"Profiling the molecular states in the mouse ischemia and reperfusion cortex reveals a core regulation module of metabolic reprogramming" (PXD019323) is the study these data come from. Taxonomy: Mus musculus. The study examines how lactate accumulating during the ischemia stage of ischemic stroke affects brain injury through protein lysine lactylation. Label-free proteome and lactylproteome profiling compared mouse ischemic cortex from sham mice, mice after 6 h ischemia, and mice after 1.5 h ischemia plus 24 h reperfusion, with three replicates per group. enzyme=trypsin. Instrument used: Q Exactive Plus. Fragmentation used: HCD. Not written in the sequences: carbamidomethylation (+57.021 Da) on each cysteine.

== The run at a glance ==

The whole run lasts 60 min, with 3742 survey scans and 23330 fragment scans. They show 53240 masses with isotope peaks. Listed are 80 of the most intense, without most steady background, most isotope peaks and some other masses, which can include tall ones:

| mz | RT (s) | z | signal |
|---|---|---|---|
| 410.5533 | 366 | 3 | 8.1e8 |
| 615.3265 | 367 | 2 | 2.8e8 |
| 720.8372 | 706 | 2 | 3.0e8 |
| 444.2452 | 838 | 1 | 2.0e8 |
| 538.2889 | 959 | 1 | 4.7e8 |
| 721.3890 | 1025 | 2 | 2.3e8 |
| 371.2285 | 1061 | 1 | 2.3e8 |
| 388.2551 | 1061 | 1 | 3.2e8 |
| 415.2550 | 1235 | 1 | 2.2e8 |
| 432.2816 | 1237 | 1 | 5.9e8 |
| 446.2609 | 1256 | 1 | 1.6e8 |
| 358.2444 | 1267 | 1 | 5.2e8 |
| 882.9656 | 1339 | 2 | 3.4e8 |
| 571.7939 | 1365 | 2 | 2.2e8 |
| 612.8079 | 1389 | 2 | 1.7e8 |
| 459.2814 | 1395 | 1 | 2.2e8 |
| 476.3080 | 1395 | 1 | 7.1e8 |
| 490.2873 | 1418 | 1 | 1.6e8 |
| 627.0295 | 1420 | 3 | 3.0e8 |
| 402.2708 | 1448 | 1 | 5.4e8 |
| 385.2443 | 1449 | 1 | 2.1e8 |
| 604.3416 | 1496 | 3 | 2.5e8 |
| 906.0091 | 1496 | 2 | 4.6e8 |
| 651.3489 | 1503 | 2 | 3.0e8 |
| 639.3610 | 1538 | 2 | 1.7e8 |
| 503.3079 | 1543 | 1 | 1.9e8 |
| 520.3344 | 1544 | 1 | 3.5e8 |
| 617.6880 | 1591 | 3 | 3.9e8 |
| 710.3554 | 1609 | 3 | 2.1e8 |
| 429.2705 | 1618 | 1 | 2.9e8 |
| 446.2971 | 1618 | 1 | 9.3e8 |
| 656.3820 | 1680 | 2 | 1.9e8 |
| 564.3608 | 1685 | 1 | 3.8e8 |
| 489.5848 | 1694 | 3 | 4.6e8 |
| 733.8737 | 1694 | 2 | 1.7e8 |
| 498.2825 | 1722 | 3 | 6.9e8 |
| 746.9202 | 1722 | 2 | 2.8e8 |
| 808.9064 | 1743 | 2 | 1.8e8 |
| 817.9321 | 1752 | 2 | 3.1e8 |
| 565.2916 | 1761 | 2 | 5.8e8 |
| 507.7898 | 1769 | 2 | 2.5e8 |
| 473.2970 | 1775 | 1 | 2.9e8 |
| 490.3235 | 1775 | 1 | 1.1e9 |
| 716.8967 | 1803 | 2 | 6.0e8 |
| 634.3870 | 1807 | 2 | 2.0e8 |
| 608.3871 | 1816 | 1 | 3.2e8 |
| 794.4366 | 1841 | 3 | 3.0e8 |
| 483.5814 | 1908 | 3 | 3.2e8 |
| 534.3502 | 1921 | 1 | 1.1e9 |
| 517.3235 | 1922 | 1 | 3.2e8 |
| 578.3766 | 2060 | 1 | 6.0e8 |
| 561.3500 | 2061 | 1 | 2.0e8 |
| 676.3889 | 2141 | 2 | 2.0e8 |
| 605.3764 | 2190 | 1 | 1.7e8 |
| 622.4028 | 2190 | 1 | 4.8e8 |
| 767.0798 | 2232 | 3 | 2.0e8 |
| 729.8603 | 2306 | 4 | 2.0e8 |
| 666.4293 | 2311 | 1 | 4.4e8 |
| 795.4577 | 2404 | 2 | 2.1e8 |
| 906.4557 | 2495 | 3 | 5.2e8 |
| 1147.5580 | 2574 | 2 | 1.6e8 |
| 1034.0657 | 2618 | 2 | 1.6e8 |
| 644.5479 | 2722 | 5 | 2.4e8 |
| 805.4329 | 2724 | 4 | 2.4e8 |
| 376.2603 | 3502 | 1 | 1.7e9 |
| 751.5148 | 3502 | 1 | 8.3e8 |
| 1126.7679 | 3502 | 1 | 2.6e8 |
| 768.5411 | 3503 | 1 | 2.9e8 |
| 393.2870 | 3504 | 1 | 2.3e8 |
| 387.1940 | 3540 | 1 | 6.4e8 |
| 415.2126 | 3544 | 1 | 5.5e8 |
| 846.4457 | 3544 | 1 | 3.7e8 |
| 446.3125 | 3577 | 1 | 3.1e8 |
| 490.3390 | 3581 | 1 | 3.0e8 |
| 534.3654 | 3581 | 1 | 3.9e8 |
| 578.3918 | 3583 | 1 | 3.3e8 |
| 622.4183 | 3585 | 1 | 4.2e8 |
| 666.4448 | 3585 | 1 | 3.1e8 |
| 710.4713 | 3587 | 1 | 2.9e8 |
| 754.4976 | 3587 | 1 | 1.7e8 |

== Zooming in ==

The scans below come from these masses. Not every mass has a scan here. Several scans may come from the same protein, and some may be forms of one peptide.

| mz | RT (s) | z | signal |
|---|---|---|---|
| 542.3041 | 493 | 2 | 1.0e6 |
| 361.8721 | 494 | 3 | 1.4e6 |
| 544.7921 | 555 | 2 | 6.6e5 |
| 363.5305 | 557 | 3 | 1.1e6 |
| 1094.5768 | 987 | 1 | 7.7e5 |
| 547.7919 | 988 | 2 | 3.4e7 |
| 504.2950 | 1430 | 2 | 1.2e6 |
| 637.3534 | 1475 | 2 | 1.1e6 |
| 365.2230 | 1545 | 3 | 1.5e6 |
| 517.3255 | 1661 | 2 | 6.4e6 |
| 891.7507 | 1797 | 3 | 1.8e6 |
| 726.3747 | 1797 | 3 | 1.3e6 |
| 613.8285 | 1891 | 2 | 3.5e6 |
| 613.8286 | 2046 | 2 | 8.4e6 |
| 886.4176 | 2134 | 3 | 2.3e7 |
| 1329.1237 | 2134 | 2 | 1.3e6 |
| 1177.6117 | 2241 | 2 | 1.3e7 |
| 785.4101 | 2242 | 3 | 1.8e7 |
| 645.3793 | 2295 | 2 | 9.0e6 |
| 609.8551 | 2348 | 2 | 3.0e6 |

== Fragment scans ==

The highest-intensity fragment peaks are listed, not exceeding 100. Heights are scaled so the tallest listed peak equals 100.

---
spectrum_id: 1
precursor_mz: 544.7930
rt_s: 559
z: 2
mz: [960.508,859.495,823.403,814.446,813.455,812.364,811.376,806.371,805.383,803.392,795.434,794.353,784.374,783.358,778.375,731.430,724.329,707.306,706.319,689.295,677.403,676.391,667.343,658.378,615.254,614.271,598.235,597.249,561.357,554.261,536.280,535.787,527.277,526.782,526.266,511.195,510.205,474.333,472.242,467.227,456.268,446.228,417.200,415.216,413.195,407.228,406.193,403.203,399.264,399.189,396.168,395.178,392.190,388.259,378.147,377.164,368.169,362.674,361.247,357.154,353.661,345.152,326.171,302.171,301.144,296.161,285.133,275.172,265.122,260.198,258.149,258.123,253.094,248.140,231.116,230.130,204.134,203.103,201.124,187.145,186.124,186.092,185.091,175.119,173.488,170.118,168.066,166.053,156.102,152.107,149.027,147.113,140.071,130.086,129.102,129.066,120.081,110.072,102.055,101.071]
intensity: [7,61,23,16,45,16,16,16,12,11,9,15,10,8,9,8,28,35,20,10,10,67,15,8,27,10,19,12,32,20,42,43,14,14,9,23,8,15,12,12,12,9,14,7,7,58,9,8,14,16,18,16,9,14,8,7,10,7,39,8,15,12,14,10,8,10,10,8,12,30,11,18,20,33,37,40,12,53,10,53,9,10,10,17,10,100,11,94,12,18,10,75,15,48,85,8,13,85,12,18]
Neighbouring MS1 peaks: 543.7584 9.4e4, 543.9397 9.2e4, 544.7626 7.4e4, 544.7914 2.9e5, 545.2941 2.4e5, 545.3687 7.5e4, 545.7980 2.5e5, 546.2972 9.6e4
Annotation: 101.071 (a(1)+), 110.072 (imm(H)), 120.081 (imm(F)), 129.102 (y(1)-H2O+), 130.086 (y(1)-NH3+), 147.113 (y(1)+), 248.140 (a(2)+), 258.123 (b(2)-H2O+), 260.198 (y(2)+), 396.168 (b(3)-NH3+), 399.189 (DSK(+86.04)-H2O internal), 406.193 (b(6)-H2O++), 407.228 (y(6)++), 413.195 (b(3)+), 417.200 (DSK(+86.04) internal), 474.333 (y(3)+), 511.195 (b(4)-NH3+), 535.787 (p-H2O++), 536.280 (p-NH3++), 554.261 (HDSK(+86.04) internal), 561.357 (y(4)+), 597.249 (b(5)-H2O+), 615.254 (b(5)+), 658.378 (y(5)-H2O+), 676.391 (y(5)+), 795.434 (y(6)-H2O+), 811.376 (b(6)-H2O+), 812.364 (b(6)-NH3+), 813.455 (y(6)+)
Best candidate: QFHDSK(+86.04)IK [highly likely, 90%]
From: Large ribosomal subunit protein eL20 (Rpl18a, P62717)

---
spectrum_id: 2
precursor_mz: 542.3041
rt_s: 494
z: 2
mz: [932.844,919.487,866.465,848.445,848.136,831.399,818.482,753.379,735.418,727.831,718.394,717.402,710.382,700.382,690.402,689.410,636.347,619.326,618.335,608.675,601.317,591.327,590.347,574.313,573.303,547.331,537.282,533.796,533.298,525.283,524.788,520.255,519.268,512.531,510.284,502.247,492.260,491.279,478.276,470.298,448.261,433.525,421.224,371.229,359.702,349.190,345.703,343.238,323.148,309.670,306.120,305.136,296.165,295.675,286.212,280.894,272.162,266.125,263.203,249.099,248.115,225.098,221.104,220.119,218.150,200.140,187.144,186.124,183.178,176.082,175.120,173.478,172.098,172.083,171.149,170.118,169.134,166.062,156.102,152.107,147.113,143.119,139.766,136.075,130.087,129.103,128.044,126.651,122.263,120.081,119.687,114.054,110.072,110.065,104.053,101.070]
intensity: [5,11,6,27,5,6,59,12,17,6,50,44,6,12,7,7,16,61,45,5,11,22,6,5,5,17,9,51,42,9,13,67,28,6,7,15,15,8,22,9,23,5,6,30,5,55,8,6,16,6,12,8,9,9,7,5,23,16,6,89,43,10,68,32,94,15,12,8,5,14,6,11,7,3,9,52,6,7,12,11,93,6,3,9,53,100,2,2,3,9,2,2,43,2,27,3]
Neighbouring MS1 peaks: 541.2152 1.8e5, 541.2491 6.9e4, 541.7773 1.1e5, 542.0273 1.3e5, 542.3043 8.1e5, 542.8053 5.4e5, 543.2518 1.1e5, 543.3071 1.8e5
Annotation: 101.070 (a(1)+), 104.053 (imm(M)), 110.072 (imm(H)), 129.103 (y(1)-H2O+), 130.087 (y(1)-NH3+), 147.113 (y(1)+), 200.140 (y(2)-H2O+), 218.150 (y(2)+), 248.115 (b(2)-H2O+), 249.099 (b(2)-NH3+), 266.125 (b(2)+), 272.162 (GK(+86.04) internal), 305.136 (b(3)-H2O+), 306.120 (b(3)-NH3+), 309.670 (b(5)-H2O++), 323.148 (b(3)+), 349.190 (y(3)+), 359.702 (b(6)-NH3++), 371.229 (GK(+86.04)V internal), 448.261 (y(4)+), 470.298 (GK(+86.04)VV internal), 478.276 (y(8)++), 519.268 (b(4)-H2O+), 520.255 (b(4)-NH3+), 533.298 (p-H2O++), 533.796 (p-NH3++), 537.282 (b(4)+), 547.331 (y(5)+), 618.335 (b(5)-H2O+), 619.326 (b(5)-NH3+), 636.347 (b(5)+), 717.402 (b(6)-H2O+), 718.394 (b(6)-NH3+), 735.418 (b(6)+), 818.482 (y(7)+), 848.445 (b(7)-H2O+), 866.465 (b(7)+), 919.487 (b(8)-H2O+)
Best candidate: QHGK(+86.04)VVMAK [highly likely, 90%]
From: Thioredoxin, mitochondrial (Txn2, P97493)

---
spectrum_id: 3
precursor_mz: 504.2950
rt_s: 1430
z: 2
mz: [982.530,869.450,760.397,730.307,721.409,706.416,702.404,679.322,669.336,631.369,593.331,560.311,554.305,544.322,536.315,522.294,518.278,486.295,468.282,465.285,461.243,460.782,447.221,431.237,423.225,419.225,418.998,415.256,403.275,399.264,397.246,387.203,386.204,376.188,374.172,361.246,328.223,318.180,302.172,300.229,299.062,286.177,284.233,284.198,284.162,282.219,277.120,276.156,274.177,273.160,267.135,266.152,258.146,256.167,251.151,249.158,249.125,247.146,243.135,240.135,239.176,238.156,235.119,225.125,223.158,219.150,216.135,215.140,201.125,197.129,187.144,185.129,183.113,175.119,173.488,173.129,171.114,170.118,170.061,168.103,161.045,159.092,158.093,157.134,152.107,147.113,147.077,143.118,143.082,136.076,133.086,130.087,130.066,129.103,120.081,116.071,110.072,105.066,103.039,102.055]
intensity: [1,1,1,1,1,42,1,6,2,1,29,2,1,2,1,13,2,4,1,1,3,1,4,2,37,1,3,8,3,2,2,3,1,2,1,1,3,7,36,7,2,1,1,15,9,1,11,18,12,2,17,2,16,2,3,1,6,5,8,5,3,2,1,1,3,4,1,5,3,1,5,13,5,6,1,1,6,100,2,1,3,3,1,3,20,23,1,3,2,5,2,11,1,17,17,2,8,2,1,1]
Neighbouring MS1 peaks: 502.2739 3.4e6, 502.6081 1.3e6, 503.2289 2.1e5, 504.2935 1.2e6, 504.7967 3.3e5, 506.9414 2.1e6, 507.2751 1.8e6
Annotation: 102.055 (imm(E)), 120.081 (imm(F)), 129.103 (y(1)-H2O+), 130.087 (y(1)-NH3+), 143.118 (AV-CO internal), 147.113 (y(1)+), 157.134 (IA-CO internal), 171.114 (AV internal), 185.129 (IA internal), 219.150 (VF-CO internal), 247.146 (VF internal), 249.125 (FE-CO internal), 258.146 (y(2)-H2O+), 274.177 (a(2)+), 276.156 (y(2)+), 277.120 (FE internal), 284.162 (b(2)-H2O+), 284.198 (IAV internal), 300.229 (K(+86.04)I-CO internal), 302.172 (b(2)+), 318.180 (AVF internal), 328.223 (K(+86.04)I internal), 376.188 (VFE internal), 397.246 (b(3)-H2O+), 399.264 (K(+86.04)IA internal), 415.256 (b(3)+), 423.225 (y(3)+), 431.237 (b(7)++), 460.782 (y(7)++), 468.282 (b(4)-H2O+), 486.295 (b(4)+), 522.294 (y(4)+), 593.331 (y(5)+), 706.416 (y(6)+)
Best candidate: SK(+86.04)IAVFEK [highly likely, 90%]
From: Glutamate receptor 1 (Gria1, P23818)

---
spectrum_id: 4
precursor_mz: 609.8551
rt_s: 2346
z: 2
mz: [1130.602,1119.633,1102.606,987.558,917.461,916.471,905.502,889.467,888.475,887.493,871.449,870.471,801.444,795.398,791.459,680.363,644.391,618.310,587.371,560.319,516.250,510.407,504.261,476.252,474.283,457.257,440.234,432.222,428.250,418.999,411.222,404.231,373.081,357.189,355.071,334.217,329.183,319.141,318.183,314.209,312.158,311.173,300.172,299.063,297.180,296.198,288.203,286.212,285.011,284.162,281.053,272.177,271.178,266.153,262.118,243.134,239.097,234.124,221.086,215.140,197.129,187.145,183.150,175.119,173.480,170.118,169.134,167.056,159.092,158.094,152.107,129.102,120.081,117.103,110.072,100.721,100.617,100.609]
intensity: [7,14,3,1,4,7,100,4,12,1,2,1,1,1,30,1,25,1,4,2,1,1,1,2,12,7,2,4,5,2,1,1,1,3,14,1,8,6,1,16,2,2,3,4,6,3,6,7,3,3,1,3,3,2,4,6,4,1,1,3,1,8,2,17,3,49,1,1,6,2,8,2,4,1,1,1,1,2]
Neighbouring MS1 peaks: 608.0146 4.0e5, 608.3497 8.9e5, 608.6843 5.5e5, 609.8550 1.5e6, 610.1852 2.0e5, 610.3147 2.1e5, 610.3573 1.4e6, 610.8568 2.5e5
Annotation: 120.081 (imm(F)), 158.094 (y(1)-NH3+), 159.092 (imm(W)), 175.119 (y(1)+), 234.124 (NF-CO internal), 262.118 (NF internal), 271.178 (y(2)-NH3+), 272.177 (IW-CO internal), 286.212 (a(2)+), 288.203 (y(2)+), 296.198 (b(2)-H2O+), 297.180 (b(2)-NH3+), 300.172 (IW internal), 314.209 (b(2)+), 318.183 (FGI internal), 319.141 (NFG internal), 329.183 (K(+86.04)N internal), 411.222 (b(3)-NH3+), 428.250 (b(3)+), 457.257 (y(3)-NH3+), 474.283 (y(3)+), 476.252 (K(+86.04)NF internal), 504.261 (FGIW internal), 560.319 (y(8)++), 587.371 (y(4)+), 644.391 (y(5)+), 791.459 (y(6)+), 888.475 (y(7)-NH3+), 905.502 (y(7)+), 1102.606 (y(8)-NH3+), 1119.633 (y(8)+)
Best candidate: VK(+86.04)NFGIWLR [highly likely, 90%]
From: Large ribosomal subunit protein eL20 (Rpl18a, P62717)

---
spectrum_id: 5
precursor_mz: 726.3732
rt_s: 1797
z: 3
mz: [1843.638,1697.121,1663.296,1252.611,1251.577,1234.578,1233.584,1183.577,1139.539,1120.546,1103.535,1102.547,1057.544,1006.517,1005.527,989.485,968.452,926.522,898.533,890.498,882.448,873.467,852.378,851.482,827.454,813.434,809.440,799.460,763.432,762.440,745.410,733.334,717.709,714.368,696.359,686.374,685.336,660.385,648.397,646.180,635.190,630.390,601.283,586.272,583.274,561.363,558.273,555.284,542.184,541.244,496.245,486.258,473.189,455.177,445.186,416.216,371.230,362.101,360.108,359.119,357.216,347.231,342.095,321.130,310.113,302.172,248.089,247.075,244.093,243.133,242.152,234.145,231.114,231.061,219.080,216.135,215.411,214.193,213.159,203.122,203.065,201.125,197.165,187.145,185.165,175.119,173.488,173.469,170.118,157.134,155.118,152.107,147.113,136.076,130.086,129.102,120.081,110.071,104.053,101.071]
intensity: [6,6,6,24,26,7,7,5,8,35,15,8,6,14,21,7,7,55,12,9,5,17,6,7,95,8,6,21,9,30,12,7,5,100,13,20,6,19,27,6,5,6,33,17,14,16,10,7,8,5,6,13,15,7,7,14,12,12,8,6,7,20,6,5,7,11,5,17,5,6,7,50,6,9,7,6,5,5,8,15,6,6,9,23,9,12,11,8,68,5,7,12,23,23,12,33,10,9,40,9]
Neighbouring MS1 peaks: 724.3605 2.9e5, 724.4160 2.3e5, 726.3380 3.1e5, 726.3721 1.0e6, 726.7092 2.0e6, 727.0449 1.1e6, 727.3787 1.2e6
Annotation: 101.071 (imm(Q)), 104.053 (imm(M)), 129.102 (y(1)-H2O+), 130.086 (y(1)-NH3+), 147.113 (y(1)+), 185.165 (LV-CO internal), 201.125 (LS internal), 203.065 (DD-CO internal), 213.159 (LV internal), 214.193 (a(2)+), 216.135 (y(2)-H2O+), 219.080 (MD-CO internal), 231.061 (DD internal), 234.145 (y(2)+), 243.133 (LE internal), 244.093 (DQ internal), 247.075 (MD internal), 302.172 (SK(+86.04) internal), 342.095 (EDD-H2O internal), 347.231 (y(3)+), 359.119 (DDQ internal), 360.108 (EDD internal), 362.101 (MDD internal), 371.230 (b(3)+), 416.216 (NSK(+86.04) internal), 473.189 (LEDD internal), 486.258 (b(4)+), 561.363 (y(4)+), 583.274 (b(5)-H2O+), 601.283 (b(5)+), 630.390 (y(5)-H2O+), 648.397 (y(5)+), 686.374 (a(6)+), 696.359 (b(6)-H2O+), 714.368 (b(6)+), 745.410 (y(6)-NH3+), 762.440 (y(6)+), 799.460 (a(7)+), 809.440 (b(7)-H2O+), 827.454 (b(7)+), 873.467 (y(7)-NH3+), 890.498 (y(7)+), 898.533 (a(8)+), 926.522 (b(8)+), 1005.527 (y(8)+), 1102.547 (y(9)-H2O+), 1103.535 (y(9)-NH3+), 1120.546 (y(9)+), 1233.584 (y(10)-H2O+), 1234.578 (y(10)-NH3+), 1251.577 (y(10)+)
Best candidate: KLEDDILVMDDQNSK(+86.04)LSK [highly likely, 90%]
From: Myosin-11 (Myh11, O08638)

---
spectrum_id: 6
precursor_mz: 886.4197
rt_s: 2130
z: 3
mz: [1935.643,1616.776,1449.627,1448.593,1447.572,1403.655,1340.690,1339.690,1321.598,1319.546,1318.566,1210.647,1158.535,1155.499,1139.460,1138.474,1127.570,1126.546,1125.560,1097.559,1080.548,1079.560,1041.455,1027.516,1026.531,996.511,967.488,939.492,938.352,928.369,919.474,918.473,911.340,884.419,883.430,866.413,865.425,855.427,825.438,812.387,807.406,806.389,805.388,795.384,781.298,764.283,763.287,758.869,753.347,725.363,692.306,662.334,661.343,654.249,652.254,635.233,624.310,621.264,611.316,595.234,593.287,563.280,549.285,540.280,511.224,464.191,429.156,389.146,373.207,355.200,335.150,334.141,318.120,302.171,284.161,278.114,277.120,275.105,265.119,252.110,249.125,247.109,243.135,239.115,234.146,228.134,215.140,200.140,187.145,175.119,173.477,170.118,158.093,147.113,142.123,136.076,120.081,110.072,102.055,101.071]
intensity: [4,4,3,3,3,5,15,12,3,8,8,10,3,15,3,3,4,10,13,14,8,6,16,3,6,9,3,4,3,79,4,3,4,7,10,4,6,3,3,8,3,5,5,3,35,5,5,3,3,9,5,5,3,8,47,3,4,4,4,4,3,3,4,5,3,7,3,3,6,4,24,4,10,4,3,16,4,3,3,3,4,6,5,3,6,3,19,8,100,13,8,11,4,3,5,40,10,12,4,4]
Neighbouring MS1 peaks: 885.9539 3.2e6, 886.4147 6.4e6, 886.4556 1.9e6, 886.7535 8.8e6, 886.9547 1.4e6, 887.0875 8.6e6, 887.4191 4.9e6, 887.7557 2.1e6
Annotation: 102.055 (imm(E)), 110.072 (imm(H)), 120.081 (imm(F)), 136.076 (imm(Y)), 158.093 (y(1)-NH3+), 175.119 (y(1)+), 187.145 (a(2)+), 200.140 (NI-CO internal), 215.140 (b(2)+), 228.134 (NI internal), 239.115 (TH internal), 243.135 (LE internal), 249.125 (FE-CO internal), 252.110 (HN internal), 277.120 (FE internal), 278.114 (YN internal), 284.161 (b(3)-H2O+), 302.171 (b(3)+), 318.120 (y(2)-NH3+), 334.141 (FEG internal), 335.150 (y(2)+), 355.200 (b(4)-H2O+), 373.207 (b(4)+), 464.191 (y(3)+), 540.280 (b(10)-H2O++), 549.285 (b(10)++), 595.234 (y(4)+), 635.233 (y(5)-NH3+), 652.254 (y(5)+), 661.343 (b(12)-H2O++), 763.287 (y(6)-H2O+), 764.283 (y(6)-NH3+), 781.298 (y(6)+), 825.438 (b(7)+), 911.340 (y(7)-NH3+), 928.369 (y(7)+), 939.492 (b(8)+), 1026.531 (b(9)+), 1041.455 (y(8)+), 1079.560 (b(10)-H2O+), 1080.548 (b(10)-NH3+), 1097.559 (b(10)+), 1138.474 (y(9)-NH3+), 1155.499 (y(9)+), 1210.647 (b(11)+), 1318.566 (y(10)+), 1339.690 (b(12)+), 1340.690 (b(12)+ isotope), 1616.776 (b(14)+)
Best candidate: TISAK(+86.04)THNSALEYNIFEGMECR [highly likely, 90%]
From: Dihydropyrimidinase-related protein 2 (Dpysl2, O08553)

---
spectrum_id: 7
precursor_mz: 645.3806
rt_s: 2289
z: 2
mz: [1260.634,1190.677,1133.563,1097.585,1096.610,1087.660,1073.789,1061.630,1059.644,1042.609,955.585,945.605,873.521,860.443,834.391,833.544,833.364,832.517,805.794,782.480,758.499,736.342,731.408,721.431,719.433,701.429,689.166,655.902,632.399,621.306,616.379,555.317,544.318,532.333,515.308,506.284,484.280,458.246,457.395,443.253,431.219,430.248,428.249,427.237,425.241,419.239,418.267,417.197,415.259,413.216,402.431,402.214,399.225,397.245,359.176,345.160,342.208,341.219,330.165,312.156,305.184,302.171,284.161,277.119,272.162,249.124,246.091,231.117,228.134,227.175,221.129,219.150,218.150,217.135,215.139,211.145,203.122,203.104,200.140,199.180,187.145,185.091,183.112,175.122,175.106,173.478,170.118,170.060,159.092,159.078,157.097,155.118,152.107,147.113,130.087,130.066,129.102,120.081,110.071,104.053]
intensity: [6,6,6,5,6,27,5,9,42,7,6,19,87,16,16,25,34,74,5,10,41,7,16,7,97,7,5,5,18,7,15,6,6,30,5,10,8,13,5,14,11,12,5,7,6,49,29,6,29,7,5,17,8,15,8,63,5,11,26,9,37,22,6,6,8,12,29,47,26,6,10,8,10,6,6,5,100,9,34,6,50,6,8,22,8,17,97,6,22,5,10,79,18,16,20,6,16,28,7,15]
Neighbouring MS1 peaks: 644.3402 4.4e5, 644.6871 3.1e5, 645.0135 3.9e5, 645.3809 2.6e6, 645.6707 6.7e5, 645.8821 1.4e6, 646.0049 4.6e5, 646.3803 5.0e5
Annotation: 104.053 (imm(M)), 129.102 (y(1)-H2O+), 130.087 (y(1)-NH3+), 147.113 (y(1)+), 200.140 (y(2)-H2O+), 203.122 (a(2)+), 218.150 (y(2)+), 231.117 (b(2)+), 272.162 (LSA internal), 305.184 (y(3)+), 341.219 (NLI internal), 345.160 (b(3)+), 359.176 (MNL internal), 397.245 (ISK(+86.04)-H2O internal), 415.259 (ISK(+86.04) internal), 418.267 (y(4)+), 428.249 (NLIS internal), 430.248 (a(4)+), 458.246 (b(4)+), 632.399 (y(5)+), 701.429 (y(6)-H2O+), 719.433 (y(6)+), 832.517 (y(7)+), 945.605 (y(8)+), 1042.609 (y(9)-NH3+), 1059.644 (y(9)+), 1190.677 (y(10)+)
Best candidate: VMNLISK(+86.04)LSAK [highly likely, 90%]
From: Hsc70-interacting protein (St13, Q99L47)

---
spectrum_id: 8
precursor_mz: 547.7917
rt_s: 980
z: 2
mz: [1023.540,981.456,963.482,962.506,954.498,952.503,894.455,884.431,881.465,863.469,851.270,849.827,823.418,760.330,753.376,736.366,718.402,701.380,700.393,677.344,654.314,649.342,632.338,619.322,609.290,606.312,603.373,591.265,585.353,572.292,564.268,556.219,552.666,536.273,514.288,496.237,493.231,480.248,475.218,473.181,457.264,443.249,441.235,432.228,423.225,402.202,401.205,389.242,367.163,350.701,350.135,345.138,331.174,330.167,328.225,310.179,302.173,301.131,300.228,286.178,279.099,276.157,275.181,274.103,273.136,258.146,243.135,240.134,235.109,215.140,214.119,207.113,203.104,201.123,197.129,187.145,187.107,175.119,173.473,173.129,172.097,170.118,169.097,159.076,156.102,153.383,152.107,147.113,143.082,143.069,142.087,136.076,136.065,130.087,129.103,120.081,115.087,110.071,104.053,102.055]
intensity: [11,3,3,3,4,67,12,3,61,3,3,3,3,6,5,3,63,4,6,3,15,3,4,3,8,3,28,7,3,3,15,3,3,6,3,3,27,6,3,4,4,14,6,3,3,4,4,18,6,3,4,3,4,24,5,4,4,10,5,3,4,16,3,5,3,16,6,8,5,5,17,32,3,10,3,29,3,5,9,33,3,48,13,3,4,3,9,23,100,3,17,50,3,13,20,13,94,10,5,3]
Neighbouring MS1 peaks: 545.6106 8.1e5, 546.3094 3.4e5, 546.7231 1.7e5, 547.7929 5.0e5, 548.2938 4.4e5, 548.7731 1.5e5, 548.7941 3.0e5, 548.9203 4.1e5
Annotation: 102.055 (imm(E)), 115.087 (a(2)+), 129.103 (y(1)-H2O+), 130.087 (y(1)-NH3+), 136.076 (imm(Y)), 143.082 (b(2)+), 147.113 (y(1)+), 207.113 (AY-CO internal), 214.119 (b(3)+), 215.140 (LE-CO internal), 235.109 (AY internal), 243.135 (LE internal), 258.146 (y(2)-H2O+), 276.157 (y(2)+), 279.099 (YD internal), 300.228 (K(+86.04)L-CO internal), 302.173 (DK(+86.04)-CO internal), 328.225 (K(+86.04)L internal), 330.167 (DK(+86.04) internal), 350.135 (AYD internal), 350.701 (y(5)-H2O++), 389.242 (y(3)+), 432.228 (y(6)-H2O++), 441.235 (y(6)++), 443.249 (DK(+86.04)L internal), 457.264 (K(+86.04)LE internal), 493.231 (YDK(+86.04) internal), 564.268 (AYDK(+86.04) internal), 572.292 (DK(+86.04)LE internal), 603.373 (y(4)+), 606.312 (YDK(+86.04)L internal), 700.393 (y(5)-H2O+), 701.380 (y(5)-NH3+), 718.402 (y(5)+), 881.465 (y(6)+), 952.503 (y(7)+), 1023.540 (y(8)+)
Best candidate: AAAYDK(+86.04)LEK [highly likely, 90%]
From: Myosin-11 (Myh11, O08638)

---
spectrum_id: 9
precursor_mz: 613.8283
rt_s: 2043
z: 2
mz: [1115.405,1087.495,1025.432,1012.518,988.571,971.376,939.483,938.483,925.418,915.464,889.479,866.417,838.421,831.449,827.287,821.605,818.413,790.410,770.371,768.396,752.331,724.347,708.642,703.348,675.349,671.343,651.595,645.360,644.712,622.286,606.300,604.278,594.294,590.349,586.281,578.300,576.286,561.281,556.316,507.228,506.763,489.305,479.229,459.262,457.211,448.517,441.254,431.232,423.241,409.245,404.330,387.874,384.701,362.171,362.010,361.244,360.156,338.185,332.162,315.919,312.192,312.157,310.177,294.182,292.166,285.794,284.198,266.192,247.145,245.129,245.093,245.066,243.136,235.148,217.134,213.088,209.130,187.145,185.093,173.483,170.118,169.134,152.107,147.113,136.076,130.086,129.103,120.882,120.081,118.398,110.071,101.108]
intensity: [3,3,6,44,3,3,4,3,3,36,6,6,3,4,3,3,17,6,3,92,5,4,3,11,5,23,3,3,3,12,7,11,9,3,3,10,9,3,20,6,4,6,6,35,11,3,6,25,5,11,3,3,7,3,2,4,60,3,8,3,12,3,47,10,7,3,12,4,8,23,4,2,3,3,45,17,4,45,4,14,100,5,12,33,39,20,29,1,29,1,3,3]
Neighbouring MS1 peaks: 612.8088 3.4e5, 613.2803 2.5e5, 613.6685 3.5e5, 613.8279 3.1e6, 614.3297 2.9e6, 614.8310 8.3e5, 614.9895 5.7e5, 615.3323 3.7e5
Annotation: 101.108 (imm(K)), 120.081 (imm(F)), 129.103 (y(1)-H2O+), 130.086 (y(1)-NH3+), 136.076 (imm(Y)), 147.113 (y(1)+), 185.093 (PD-CO internal), 187.145 (a(1)+), 213.088 (PD internal), 217.134 (PF-CO internal), 245.129 (PF internal), 247.145 (FV internal), 284.198 (a(2)+), 292.166 (y(2)-H2O+), 294.182 (b(2)-H2O+), 310.177 (y(2)+), 312.192 (b(2)+), 360.156 (FPD internal), 362.171 (DFV internal), 384.701 (y(6)++), 409.245 (y(3)+), 441.254 (b(3)-H2O+), 457.211 (PFPD internal), 459.262 (b(3)+), 506.763 (y(8)++), 507.228 (FPDF internal), 556.316 (b(4)+), 604.278 (PFPDF internal), 622.286 (PDFVY internal), 671.343 (b(5)+), 703.348 (PFPDFV internal), 768.396 (y(6)+), 818.413 (b(6)+), 915.464 (y(7)+), 1012.518 (y(8)+)
Best candidate: K(+86.04)PFPDFVYK [highly likely, 90%]
From: Dihydropyrimidinase-related protein 2 (Dpysl2, O08553)

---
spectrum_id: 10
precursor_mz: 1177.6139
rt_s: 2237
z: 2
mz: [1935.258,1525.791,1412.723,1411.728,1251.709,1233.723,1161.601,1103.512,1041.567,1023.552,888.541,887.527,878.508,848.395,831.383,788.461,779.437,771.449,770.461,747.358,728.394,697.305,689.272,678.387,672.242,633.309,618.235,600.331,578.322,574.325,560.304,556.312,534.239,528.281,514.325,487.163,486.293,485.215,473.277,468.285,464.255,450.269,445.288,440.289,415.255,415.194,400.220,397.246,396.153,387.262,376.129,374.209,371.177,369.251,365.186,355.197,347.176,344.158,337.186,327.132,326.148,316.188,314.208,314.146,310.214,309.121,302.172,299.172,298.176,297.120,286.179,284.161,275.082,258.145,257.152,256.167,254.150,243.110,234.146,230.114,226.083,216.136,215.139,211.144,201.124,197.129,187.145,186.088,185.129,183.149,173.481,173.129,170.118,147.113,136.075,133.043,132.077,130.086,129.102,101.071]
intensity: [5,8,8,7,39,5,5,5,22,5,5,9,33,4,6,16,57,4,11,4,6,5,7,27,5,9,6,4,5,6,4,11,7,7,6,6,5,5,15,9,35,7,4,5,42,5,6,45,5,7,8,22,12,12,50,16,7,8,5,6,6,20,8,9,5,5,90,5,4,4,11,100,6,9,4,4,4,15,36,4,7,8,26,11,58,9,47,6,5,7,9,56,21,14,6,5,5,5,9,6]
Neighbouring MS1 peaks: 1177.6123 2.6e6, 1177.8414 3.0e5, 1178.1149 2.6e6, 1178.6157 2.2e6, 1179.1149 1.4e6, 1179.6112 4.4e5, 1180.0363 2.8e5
Annotation: 101.071 (imm(Q)), 129.102 (y(1)-H2O+), 130.086 (y(1)-NH3+), 133.043 (imm(C(cam))), 136.075 (imm(Y)), 147.113 (y(1)+), 173.129 (a(2)+), 183.149 (PL-CO internal), 185.129 (IA internal), 186.088 (AN internal), 187.145 (IT-CO internal), 197.129 (IT-H2O internal), 201.124 (b(2)+), 211.144 (PL internal), 215.139 (IT internal), 216.136 (y(2)-H2O+), 230.114 (QT internal), 234.146 (y(2)+), 243.110 (NQ internal), 275.082 (NC internal), 284.161 (b(3)-H2O+), 286.179 (TIA internal), 298.176 (TK(+86.04)-H2O internal), 299.172 (IAN internal), 302.172 (b(3)+), 314.146 (ANQ internal), 314.208 (K(+86.04)V internal), 316.188 (TK(+86.04) internal), 326.148 (NQT-H2O internal), 344.158 (NQT internal), 347.176 (y(3)-H2O+), 365.186 (y(3)+), 371.177 (CPL internal), 374.209 (PLY internal), 376.129 (TNC internal), 387.262 (a(4)+), 397.246 (b(4)-H2O+), 400.220 (TIAN internal), 415.194 (ANQT internal), 415.255 (b(4)+), 464.255 (y(4)+), 468.285 (b(5)-H2O+), 473.277 (PLYV internal), 485.215 (NCPL internal), 486.293 (b(5)+), 514.325 (VTK(+86.04)V internal), 534.239 (CPLY internal), 574.325 (PLYVT internal), 578.322 (YVTK(+86.04) internal), 600.331 (b(6)+), 678.387 (y(5)+), 728.394 (b(7)+), 779.437 (y(6)+), 788.461 (PLYVTK(+86.04) internal), 878.508 (y(7)+), 1023.552 (y(8)-H2O+), 1041.567 (y(8)+), 1103.512 (b(10)+), 1251.709 (y(10)+), 1411.728 (y(11)+), 1412.723 (y(11)+ isotope), 1525.791 (y(12)+)
Best candidate: SITIANQTNCPLYVTK(+86.04)VMSK [highly likely, 90%]
From: Dihydropyrimidinase-related protein 2 (Dpysl2, O08553)

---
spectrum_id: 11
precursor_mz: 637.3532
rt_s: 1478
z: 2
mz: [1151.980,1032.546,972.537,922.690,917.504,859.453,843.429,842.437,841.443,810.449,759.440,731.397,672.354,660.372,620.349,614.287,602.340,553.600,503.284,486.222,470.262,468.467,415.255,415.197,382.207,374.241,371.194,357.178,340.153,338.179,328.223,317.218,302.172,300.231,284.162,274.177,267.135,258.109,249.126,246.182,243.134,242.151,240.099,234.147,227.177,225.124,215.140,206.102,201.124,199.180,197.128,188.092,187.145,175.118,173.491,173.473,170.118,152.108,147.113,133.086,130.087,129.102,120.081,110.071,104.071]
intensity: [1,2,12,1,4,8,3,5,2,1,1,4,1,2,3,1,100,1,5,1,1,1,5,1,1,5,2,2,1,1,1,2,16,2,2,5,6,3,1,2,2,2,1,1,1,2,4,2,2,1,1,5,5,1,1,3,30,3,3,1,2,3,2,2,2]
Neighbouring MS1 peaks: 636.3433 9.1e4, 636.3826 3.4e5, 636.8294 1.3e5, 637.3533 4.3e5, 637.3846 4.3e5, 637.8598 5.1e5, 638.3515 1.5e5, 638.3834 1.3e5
Annotation: 129.102 (y(1)-H2O+), 130.087 (y(1)-NH3+), 147.113 (y(1)+), 240.099 (QE-H2O internal), 242.151 (LQ internal), 246.182 (y(2)+), 258.109 (QE internal), 274.177 (a(2)+), 284.162 (b(2)-H2O+), 300.231 (K(+86.04)L-CO internal), 302.172 (b(2)+), 317.218 (y(3)+), 328.223 (K(+86.04)L internal), 357.178 (QEV internal), 371.194 (LQE internal), 374.241 (y(4)+), 415.255 (b(3)+), 470.262 (LQEV internal), 486.222 (QEVE internal), 503.284 (y(5)+), 672.354 (b(5)+), 731.397 (y(7)+), 841.443 (y(8)-H2O+), 842.437 (y(8)-NH3+), 859.453 (y(8)+), 972.537 (y(9)+)
Best candidate: SK(+86.04)LQEVEGAVK [highly likely, 90%]
From: Myosin-11 (Myh11, O08638)

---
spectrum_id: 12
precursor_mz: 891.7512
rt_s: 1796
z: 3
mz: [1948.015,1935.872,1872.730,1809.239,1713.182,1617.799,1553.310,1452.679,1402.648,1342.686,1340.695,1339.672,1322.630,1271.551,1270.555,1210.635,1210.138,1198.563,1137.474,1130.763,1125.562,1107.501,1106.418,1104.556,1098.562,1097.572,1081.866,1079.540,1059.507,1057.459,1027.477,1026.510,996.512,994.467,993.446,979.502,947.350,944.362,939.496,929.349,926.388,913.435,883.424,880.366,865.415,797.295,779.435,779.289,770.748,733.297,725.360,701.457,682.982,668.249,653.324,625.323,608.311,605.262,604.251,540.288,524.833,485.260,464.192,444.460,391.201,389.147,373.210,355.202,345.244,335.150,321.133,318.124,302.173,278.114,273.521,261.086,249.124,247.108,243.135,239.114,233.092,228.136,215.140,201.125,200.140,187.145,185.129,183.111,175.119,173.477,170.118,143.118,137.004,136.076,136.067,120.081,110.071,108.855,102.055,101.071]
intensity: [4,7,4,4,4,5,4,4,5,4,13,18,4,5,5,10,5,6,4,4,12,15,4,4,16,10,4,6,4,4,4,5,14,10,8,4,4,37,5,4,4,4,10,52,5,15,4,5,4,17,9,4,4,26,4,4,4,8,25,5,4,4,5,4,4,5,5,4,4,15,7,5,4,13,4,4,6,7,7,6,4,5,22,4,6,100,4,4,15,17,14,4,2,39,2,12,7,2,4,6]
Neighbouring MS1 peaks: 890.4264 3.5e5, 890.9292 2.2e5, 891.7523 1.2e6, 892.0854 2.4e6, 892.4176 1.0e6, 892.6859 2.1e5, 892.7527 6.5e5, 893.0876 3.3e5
Relative to scan 6, this peptide measures about 15.99 Da heavier. Recurring here: scan 6's b(8)+, b(9)+, b(10)+, b(11)+, b(12)+, y(1)+, y(2)+ and y(3)+. Moved by the same mass: that scan's y(5)+ to 668.249, y(6)+ to 797.295, y(7)+ to 944.362, y(8)+ to 1057.459.
Annotation: 102.055 (imm(E)), 110.071 (imm(H)), 120.081 (imm(F)), 136.076 (imm(Y)), 175.119 (y(1)+), 183.111 (IS-H2O internal), 185.129 (AL internal), 187.145 (a(2)+), 200.140 (NI-CO internal), 201.125 (IS internal), 215.140 (b(2)+), 228.136 (NI internal), 239.114 (TH internal), 243.135 (LE internal), 278.114 (YN internal), 302.173 (b(3)+), 318.124 (y(2)-NH3+), 335.150 (y(2)+), 355.202 (b(4)-H2O+), 373.210 (b(4)+), 391.201 (YNI internal), 464.192 (y(3)+), 540.288 (b(10)-H2O++), 604.251 (y(5)-CH4SO+), 668.249 (y(5)+), 733.297 (y(6)-CH4SO+), 779.289 (y(6)-H2O+), 797.295 (y(6)+), 880.366 (y(7)-CH4SO+), 939.496 (b(8)+), 944.362 (y(7)+), 993.446 (y(16)++), 1026.510 (b(9)+), 1057.459 (y(8)+), 1079.540 (b(10)-H2O+), 1097.572 (b(10)+), 1210.635 (b(11)+), 1270.555 (y(10)-CH4SO+), 1271.551 (y(10)-CH4SO+ isotope), 1339.672 (b(12)+)
Best candidate: TISAK(+86.04)THNSALEYNIFEGM(+15.99)ECR [highly likely, 90%]
From: Dihydropyrimidinase-related protein 2 (Dpysl2, O08553)

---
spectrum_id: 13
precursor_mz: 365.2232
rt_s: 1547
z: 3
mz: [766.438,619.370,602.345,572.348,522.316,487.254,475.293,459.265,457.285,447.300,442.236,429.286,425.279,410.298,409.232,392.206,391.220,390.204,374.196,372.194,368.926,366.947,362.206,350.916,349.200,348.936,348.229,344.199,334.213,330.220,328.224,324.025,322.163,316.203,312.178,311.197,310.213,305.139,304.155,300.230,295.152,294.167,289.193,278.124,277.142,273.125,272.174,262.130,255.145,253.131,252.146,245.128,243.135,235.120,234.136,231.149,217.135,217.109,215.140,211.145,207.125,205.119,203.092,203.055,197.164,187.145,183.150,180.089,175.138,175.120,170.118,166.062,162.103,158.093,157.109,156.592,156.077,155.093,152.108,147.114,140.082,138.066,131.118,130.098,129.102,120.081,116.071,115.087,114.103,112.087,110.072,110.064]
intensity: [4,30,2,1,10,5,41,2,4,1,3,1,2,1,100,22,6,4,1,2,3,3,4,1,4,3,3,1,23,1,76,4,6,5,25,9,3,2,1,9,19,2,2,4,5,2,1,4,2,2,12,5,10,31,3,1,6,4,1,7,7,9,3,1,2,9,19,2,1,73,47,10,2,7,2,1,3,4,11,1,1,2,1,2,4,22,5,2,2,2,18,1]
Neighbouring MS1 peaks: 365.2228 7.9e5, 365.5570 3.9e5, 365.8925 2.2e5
Annotation: 110.072 (imm(H)), 112.087 (imm(R-NH3)), 120.081 (imm(F)), 156.592 (y(2)++), 157.109 (y(1)-H2O+), 158.093 (y(1)-NH3+), 175.120 (y(1)+), 183.150 (PL-CO internal), 205.119 (y(3)++), 207.125 (PH-CO internal), 211.145 (PL internal), 217.135 (FP-CO internal), 235.120 (PH internal), 245.128 (FP internal), 294.167 (y(2)-H2O+), 295.152 (y(2)-NH3+), 300.230 (a(2)+), 310.213 (b(2)-H2O+), 311.197 (b(2)-NH3+), 312.178 (y(2)+), 328.224 (b(2)+), 334.213 (b(5)-H2O++), 362.206 (K(+86.04)F internal), 391.220 (y(3)-H2O+), 392.206 (y(3)-NH3+), 409.232 (y(3)+), 447.300 (a(3)+), 457.285 (b(3)-H2O+), 459.265 (K(+86.04)FP internal), 475.293 (b(3)+), 522.316 (y(4)+), 572.348 (b(4)+), 602.345 (y(5)-NH3+), 619.370 (y(5)+), 766.438 (y(6)+)
Best candidate: IK(+86.04)FPLPHR [more likely than not, 80%]
From: Large ribosomal subunit protein eL20 (Rpl18a, P62717), if the peptide is right

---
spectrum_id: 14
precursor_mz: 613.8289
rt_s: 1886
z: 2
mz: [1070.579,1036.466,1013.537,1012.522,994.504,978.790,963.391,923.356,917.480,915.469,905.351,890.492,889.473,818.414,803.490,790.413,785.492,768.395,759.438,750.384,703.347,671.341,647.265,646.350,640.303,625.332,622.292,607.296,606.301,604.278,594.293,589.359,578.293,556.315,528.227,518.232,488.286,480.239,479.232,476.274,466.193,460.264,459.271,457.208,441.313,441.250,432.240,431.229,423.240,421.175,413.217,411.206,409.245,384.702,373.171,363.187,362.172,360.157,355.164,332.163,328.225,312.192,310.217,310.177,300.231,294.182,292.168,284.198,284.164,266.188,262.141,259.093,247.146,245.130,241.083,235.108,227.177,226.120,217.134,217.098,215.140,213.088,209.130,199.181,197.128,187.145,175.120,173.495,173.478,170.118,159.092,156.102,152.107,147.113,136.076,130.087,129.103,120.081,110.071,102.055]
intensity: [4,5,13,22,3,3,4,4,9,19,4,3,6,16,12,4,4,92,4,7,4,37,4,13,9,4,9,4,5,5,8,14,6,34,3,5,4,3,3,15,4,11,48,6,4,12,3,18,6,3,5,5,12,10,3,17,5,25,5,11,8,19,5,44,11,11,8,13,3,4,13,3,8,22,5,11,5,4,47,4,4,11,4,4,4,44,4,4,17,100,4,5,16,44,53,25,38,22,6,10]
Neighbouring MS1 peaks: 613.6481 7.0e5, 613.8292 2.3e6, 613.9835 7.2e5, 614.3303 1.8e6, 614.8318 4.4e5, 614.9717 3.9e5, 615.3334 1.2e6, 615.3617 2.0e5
Same precursor as scan 9, but 3 min earlier. Recurring here: that scan's b(6)+, y(1)+, y(2)+, y(3)+, y(6)+, y(6)++, y(7)+ and y(8)+.
Annotation: 120.081 (imm(F)), 129.103 (y(1)-H2O+), 130.087 (y(1)-NH3+), 136.076 (imm(Y)), 147.113 (y(1)+), 187.145 (a(1)+), 213.088 (PD internal), 217.134 (PF-CO internal), 245.130 (PF internal), 247.146 (FV internal), 284.198 (a(2)+), 292.168 (y(2)-H2O+), 294.182 (b(2)-H2O+), 310.177 (y(2)+), 312.192 (b(2)+), 360.157 (FPD internal), 362.172 (DFV internal), 384.702 (y(6)++), 409.245 (y(3)+), 441.250 (b(3)-H2O+), 457.208 (PFPD internal), 556.315 (b(4)+), 604.278 (PFPDF internal), 622.292 (PDFVY internal), 671.341 (b(5)+), 703.347 (PFPDFV internal), 750.384 (y(6)-H2O+), 768.395 (y(6)+), 790.413 (a(6)+), 818.414 (b(6)+), 915.469 (y(7)+), 917.480 (b(7)+), 994.504 (y(8)-H2O+), 1012.522 (y(8)+)
Best candidate: K(+86.04)PFPDFVYK [highly likely, 90%]
From: Dihydropyrimidinase-related protein 2 (Dpysl2, O08553)

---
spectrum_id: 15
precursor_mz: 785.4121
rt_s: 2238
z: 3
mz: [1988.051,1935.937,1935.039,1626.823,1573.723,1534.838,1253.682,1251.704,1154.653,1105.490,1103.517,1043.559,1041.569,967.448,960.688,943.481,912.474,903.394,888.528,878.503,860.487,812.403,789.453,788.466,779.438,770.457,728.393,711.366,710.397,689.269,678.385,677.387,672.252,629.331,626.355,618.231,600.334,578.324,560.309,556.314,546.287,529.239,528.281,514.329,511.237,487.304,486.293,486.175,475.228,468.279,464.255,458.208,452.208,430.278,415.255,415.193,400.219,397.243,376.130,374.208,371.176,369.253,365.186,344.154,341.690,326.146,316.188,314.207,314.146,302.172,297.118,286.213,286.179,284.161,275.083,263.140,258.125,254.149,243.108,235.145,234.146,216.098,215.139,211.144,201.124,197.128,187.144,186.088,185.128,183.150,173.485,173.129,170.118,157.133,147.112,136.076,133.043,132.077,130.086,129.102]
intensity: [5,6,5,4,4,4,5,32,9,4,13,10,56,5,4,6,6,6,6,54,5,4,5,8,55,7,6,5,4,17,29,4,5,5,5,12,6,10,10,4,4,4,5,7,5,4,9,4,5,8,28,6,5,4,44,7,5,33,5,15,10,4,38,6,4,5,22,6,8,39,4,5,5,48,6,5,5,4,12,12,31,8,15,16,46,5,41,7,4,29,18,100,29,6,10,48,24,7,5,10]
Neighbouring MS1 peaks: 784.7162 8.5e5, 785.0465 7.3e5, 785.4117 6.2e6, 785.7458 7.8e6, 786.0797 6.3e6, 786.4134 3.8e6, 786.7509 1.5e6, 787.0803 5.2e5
Same neutral mass as scan 10, in a different charge state and at about the same time. The peaks in common include scan 10's y(2)+, y(3)+, y(4)+, y(5)+, y(6)+, y(7)+, y(8)+ and y(10)+.
Annotation: 129.102 (y(1)-H2O+), 130.086 (y(1)-NH3+), 133.043 (imm(C(cam))), 136.076 (imm(Y)), 147.112 (y(1)+), 157.133 (IA-CO internal), 173.129 (a(2)+), 183.150 (PL-CO internal), 185.128 (IA internal), 186.088 (AN internal), 187.144 (IT-CO internal), 197.128 (IT-H2O internal), 201.124 (b(2)+), 211.144 (PL internal), 215.139 (IT internal), 216.098 (TN internal), 234.146 (y(2)+), 235.145 (YV-CO internal), 243.108 (NQ internal), 263.140 (YV internal), 275.083 (NC internal), 284.161 (b(3)-H2O+), 286.213 (K(+86.04)V-CO internal), 302.172 (b(3)+), 314.146 (ANQ internal), 314.207 (K(+86.04)V internal), 316.188 (TK(+86.04) internal), 326.146 (NQT-H2O internal), 344.154 (NQT internal), 365.186 (y(3)+), 371.176 (CPL internal), 374.208 (PLY internal), 376.130 (TNC internal), 397.243 (b(4)-H2O+), 400.219 (TIAN internal), 415.193 (ANQT internal), 415.255 (b(4)+), 464.255 (y(4)+), 468.279 (b(5)-H2O+), 486.293 (b(5)+), 600.334 (b(6)+), 626.355 (y(10)++), 678.385 (y(5)+), 711.366 (b(7)-NH3+), 728.393 (b(7)+), 779.438 (y(6)+), 860.487 (y(7)-H2O+), 878.503 (y(7)+), 943.481 (b(9)+), 1041.569 (y(8)+), 1103.517 (b(10)+), 1154.653 (y(9)+), 1251.704 (y(10)+), 1626.823 (y(13)+)
Best candidate: SITIANQTNCPLYVTK(+86.04)VMSK [highly likely, 90%]
From: Dihydropyrimidinase-related protein 2 (Dpysl2, O08553)

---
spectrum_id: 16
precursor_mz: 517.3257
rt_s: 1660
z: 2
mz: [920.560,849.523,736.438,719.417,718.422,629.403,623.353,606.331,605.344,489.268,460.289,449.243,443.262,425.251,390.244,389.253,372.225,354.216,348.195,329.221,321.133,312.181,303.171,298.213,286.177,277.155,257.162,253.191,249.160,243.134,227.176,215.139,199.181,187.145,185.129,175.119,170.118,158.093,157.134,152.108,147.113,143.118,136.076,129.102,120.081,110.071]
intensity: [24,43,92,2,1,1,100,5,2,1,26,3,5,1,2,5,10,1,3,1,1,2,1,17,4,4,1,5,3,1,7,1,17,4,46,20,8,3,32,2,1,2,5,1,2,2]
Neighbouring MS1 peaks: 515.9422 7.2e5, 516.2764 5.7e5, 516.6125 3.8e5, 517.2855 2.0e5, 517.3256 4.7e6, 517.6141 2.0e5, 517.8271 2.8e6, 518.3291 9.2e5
Annotation: 136.076 (imm(Y)), 157.134 (a(2)+), 158.093 (y(1)-NH3+), 175.119 (y(1)+), 185.129 (b(2)+), 199.181 (IL-CO internal), 227.176 (IL internal), 249.160 (LY-CO internal), 277.155 (LY internal), 286.177 (AK(+86.04) internal), 298.213 (b(3)+), 312.181 (y(4)++), 348.195 (LYA internal), 372.225 (y(2)-NH3+), 389.253 (y(2)+), 443.262 (y(3)-NH3+), 449.243 (YAK(+86.04) internal), 460.289 (y(3)+), 605.344 (y(4)-H2O+), 606.331 (y(4)-NH3+), 623.353 (y(4)+), 719.417 (y(5)-NH3+), 736.438 (y(5)+), 849.523 (y(6)+), 920.560 (y(7)+)
Best candidate: LAILYAK(+86.04)R [highly likely, 90%]
From: Hsc70-interacting protein (St13, Q99L47)

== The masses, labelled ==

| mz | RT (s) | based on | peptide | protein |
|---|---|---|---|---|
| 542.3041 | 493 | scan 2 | QHGK(+86.04)VVMAK | Txn2 |
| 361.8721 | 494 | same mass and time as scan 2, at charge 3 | QHGK(+86.04)VVMAK | Txn2 |
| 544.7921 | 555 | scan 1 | QFHDSK(+86.04)IK | Rpl18a |
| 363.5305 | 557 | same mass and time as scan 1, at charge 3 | QFHDSK(+86.04)IK | Rpl18a |
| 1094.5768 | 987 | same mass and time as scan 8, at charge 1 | AAAYDK(+86.04)LEK | Myh11 |
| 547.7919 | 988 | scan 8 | AAAYDK(+86.04)LEK | Myh11 |
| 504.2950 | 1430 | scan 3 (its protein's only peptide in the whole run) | SK(+86.04)IAVFEK | Gria1 (rests on one peptide) |
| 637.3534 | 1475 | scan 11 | SK(+86.04)LQEVEGAVK | Myh11 |
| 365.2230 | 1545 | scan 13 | IK(+86.04)FPLPHR (uncertain) | Rpl18a, if the peptide is right |
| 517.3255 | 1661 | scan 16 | LAILYAK(+86.04)R | St13 |
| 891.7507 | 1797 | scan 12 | TISAK(+86.04)THNSALEYNIFEGM(+15.99)ECR | Dpysl2 |
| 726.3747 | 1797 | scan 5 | KLEDDILVMDDQNSK(+86.04)LSK | Myh11 |
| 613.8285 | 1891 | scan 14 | K(+86.04)PFPDFVYK | Dpysl2 |
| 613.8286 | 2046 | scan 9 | K(+86.04)PFPDFVYK | Dpysl2 |
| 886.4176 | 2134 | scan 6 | TISAK(+86.04)THNSALEYNIFEGMECR | Dpysl2 |
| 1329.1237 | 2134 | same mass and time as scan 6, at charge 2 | TISAK(+86.04)THNSALEYNIFEGMECR | Dpysl2 |
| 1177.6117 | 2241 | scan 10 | SITIANQTNCPLYVTK(+86.04)VMSK | Dpysl2 |
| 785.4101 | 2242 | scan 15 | SITIANQTNCPLYVTK(+86.04)VMSK | Dpysl2 |
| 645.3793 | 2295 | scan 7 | VMNLISK(+86.04)LSAK | St13 |
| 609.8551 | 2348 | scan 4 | VK(+86.04)NFGIWLR | Rpl18a |

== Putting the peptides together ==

- Scans 1 and 4: 2 peptides of Large ribosomal subunit protein eL20 (Rpl18a, P62717). These scans cover residues 75-83 and 144-151 of its 176 residues. Scan 13 may belong here too.
- Scans 5, 8 and 11: 3 peptides of Myosin-11 (Myh11, O08638). These scans cover residues 982-999, 1412-1420 and 1799-1809 of its 1972 residues.
- Scans 6, 9, 10, 12, 14 and 15: 3 peptides of Dihydropyrimidinase-related protein 2 (Dpysl2, O08553). These scans cover residues 239-258, 419-440 and 472-480 of its 572 residues.
- Scans 7 and 16: 2 peptides of Hsc70-interacting protein (St13, Q99L47). These scans cover residues 146-153 and 356-366 of its 371 residues.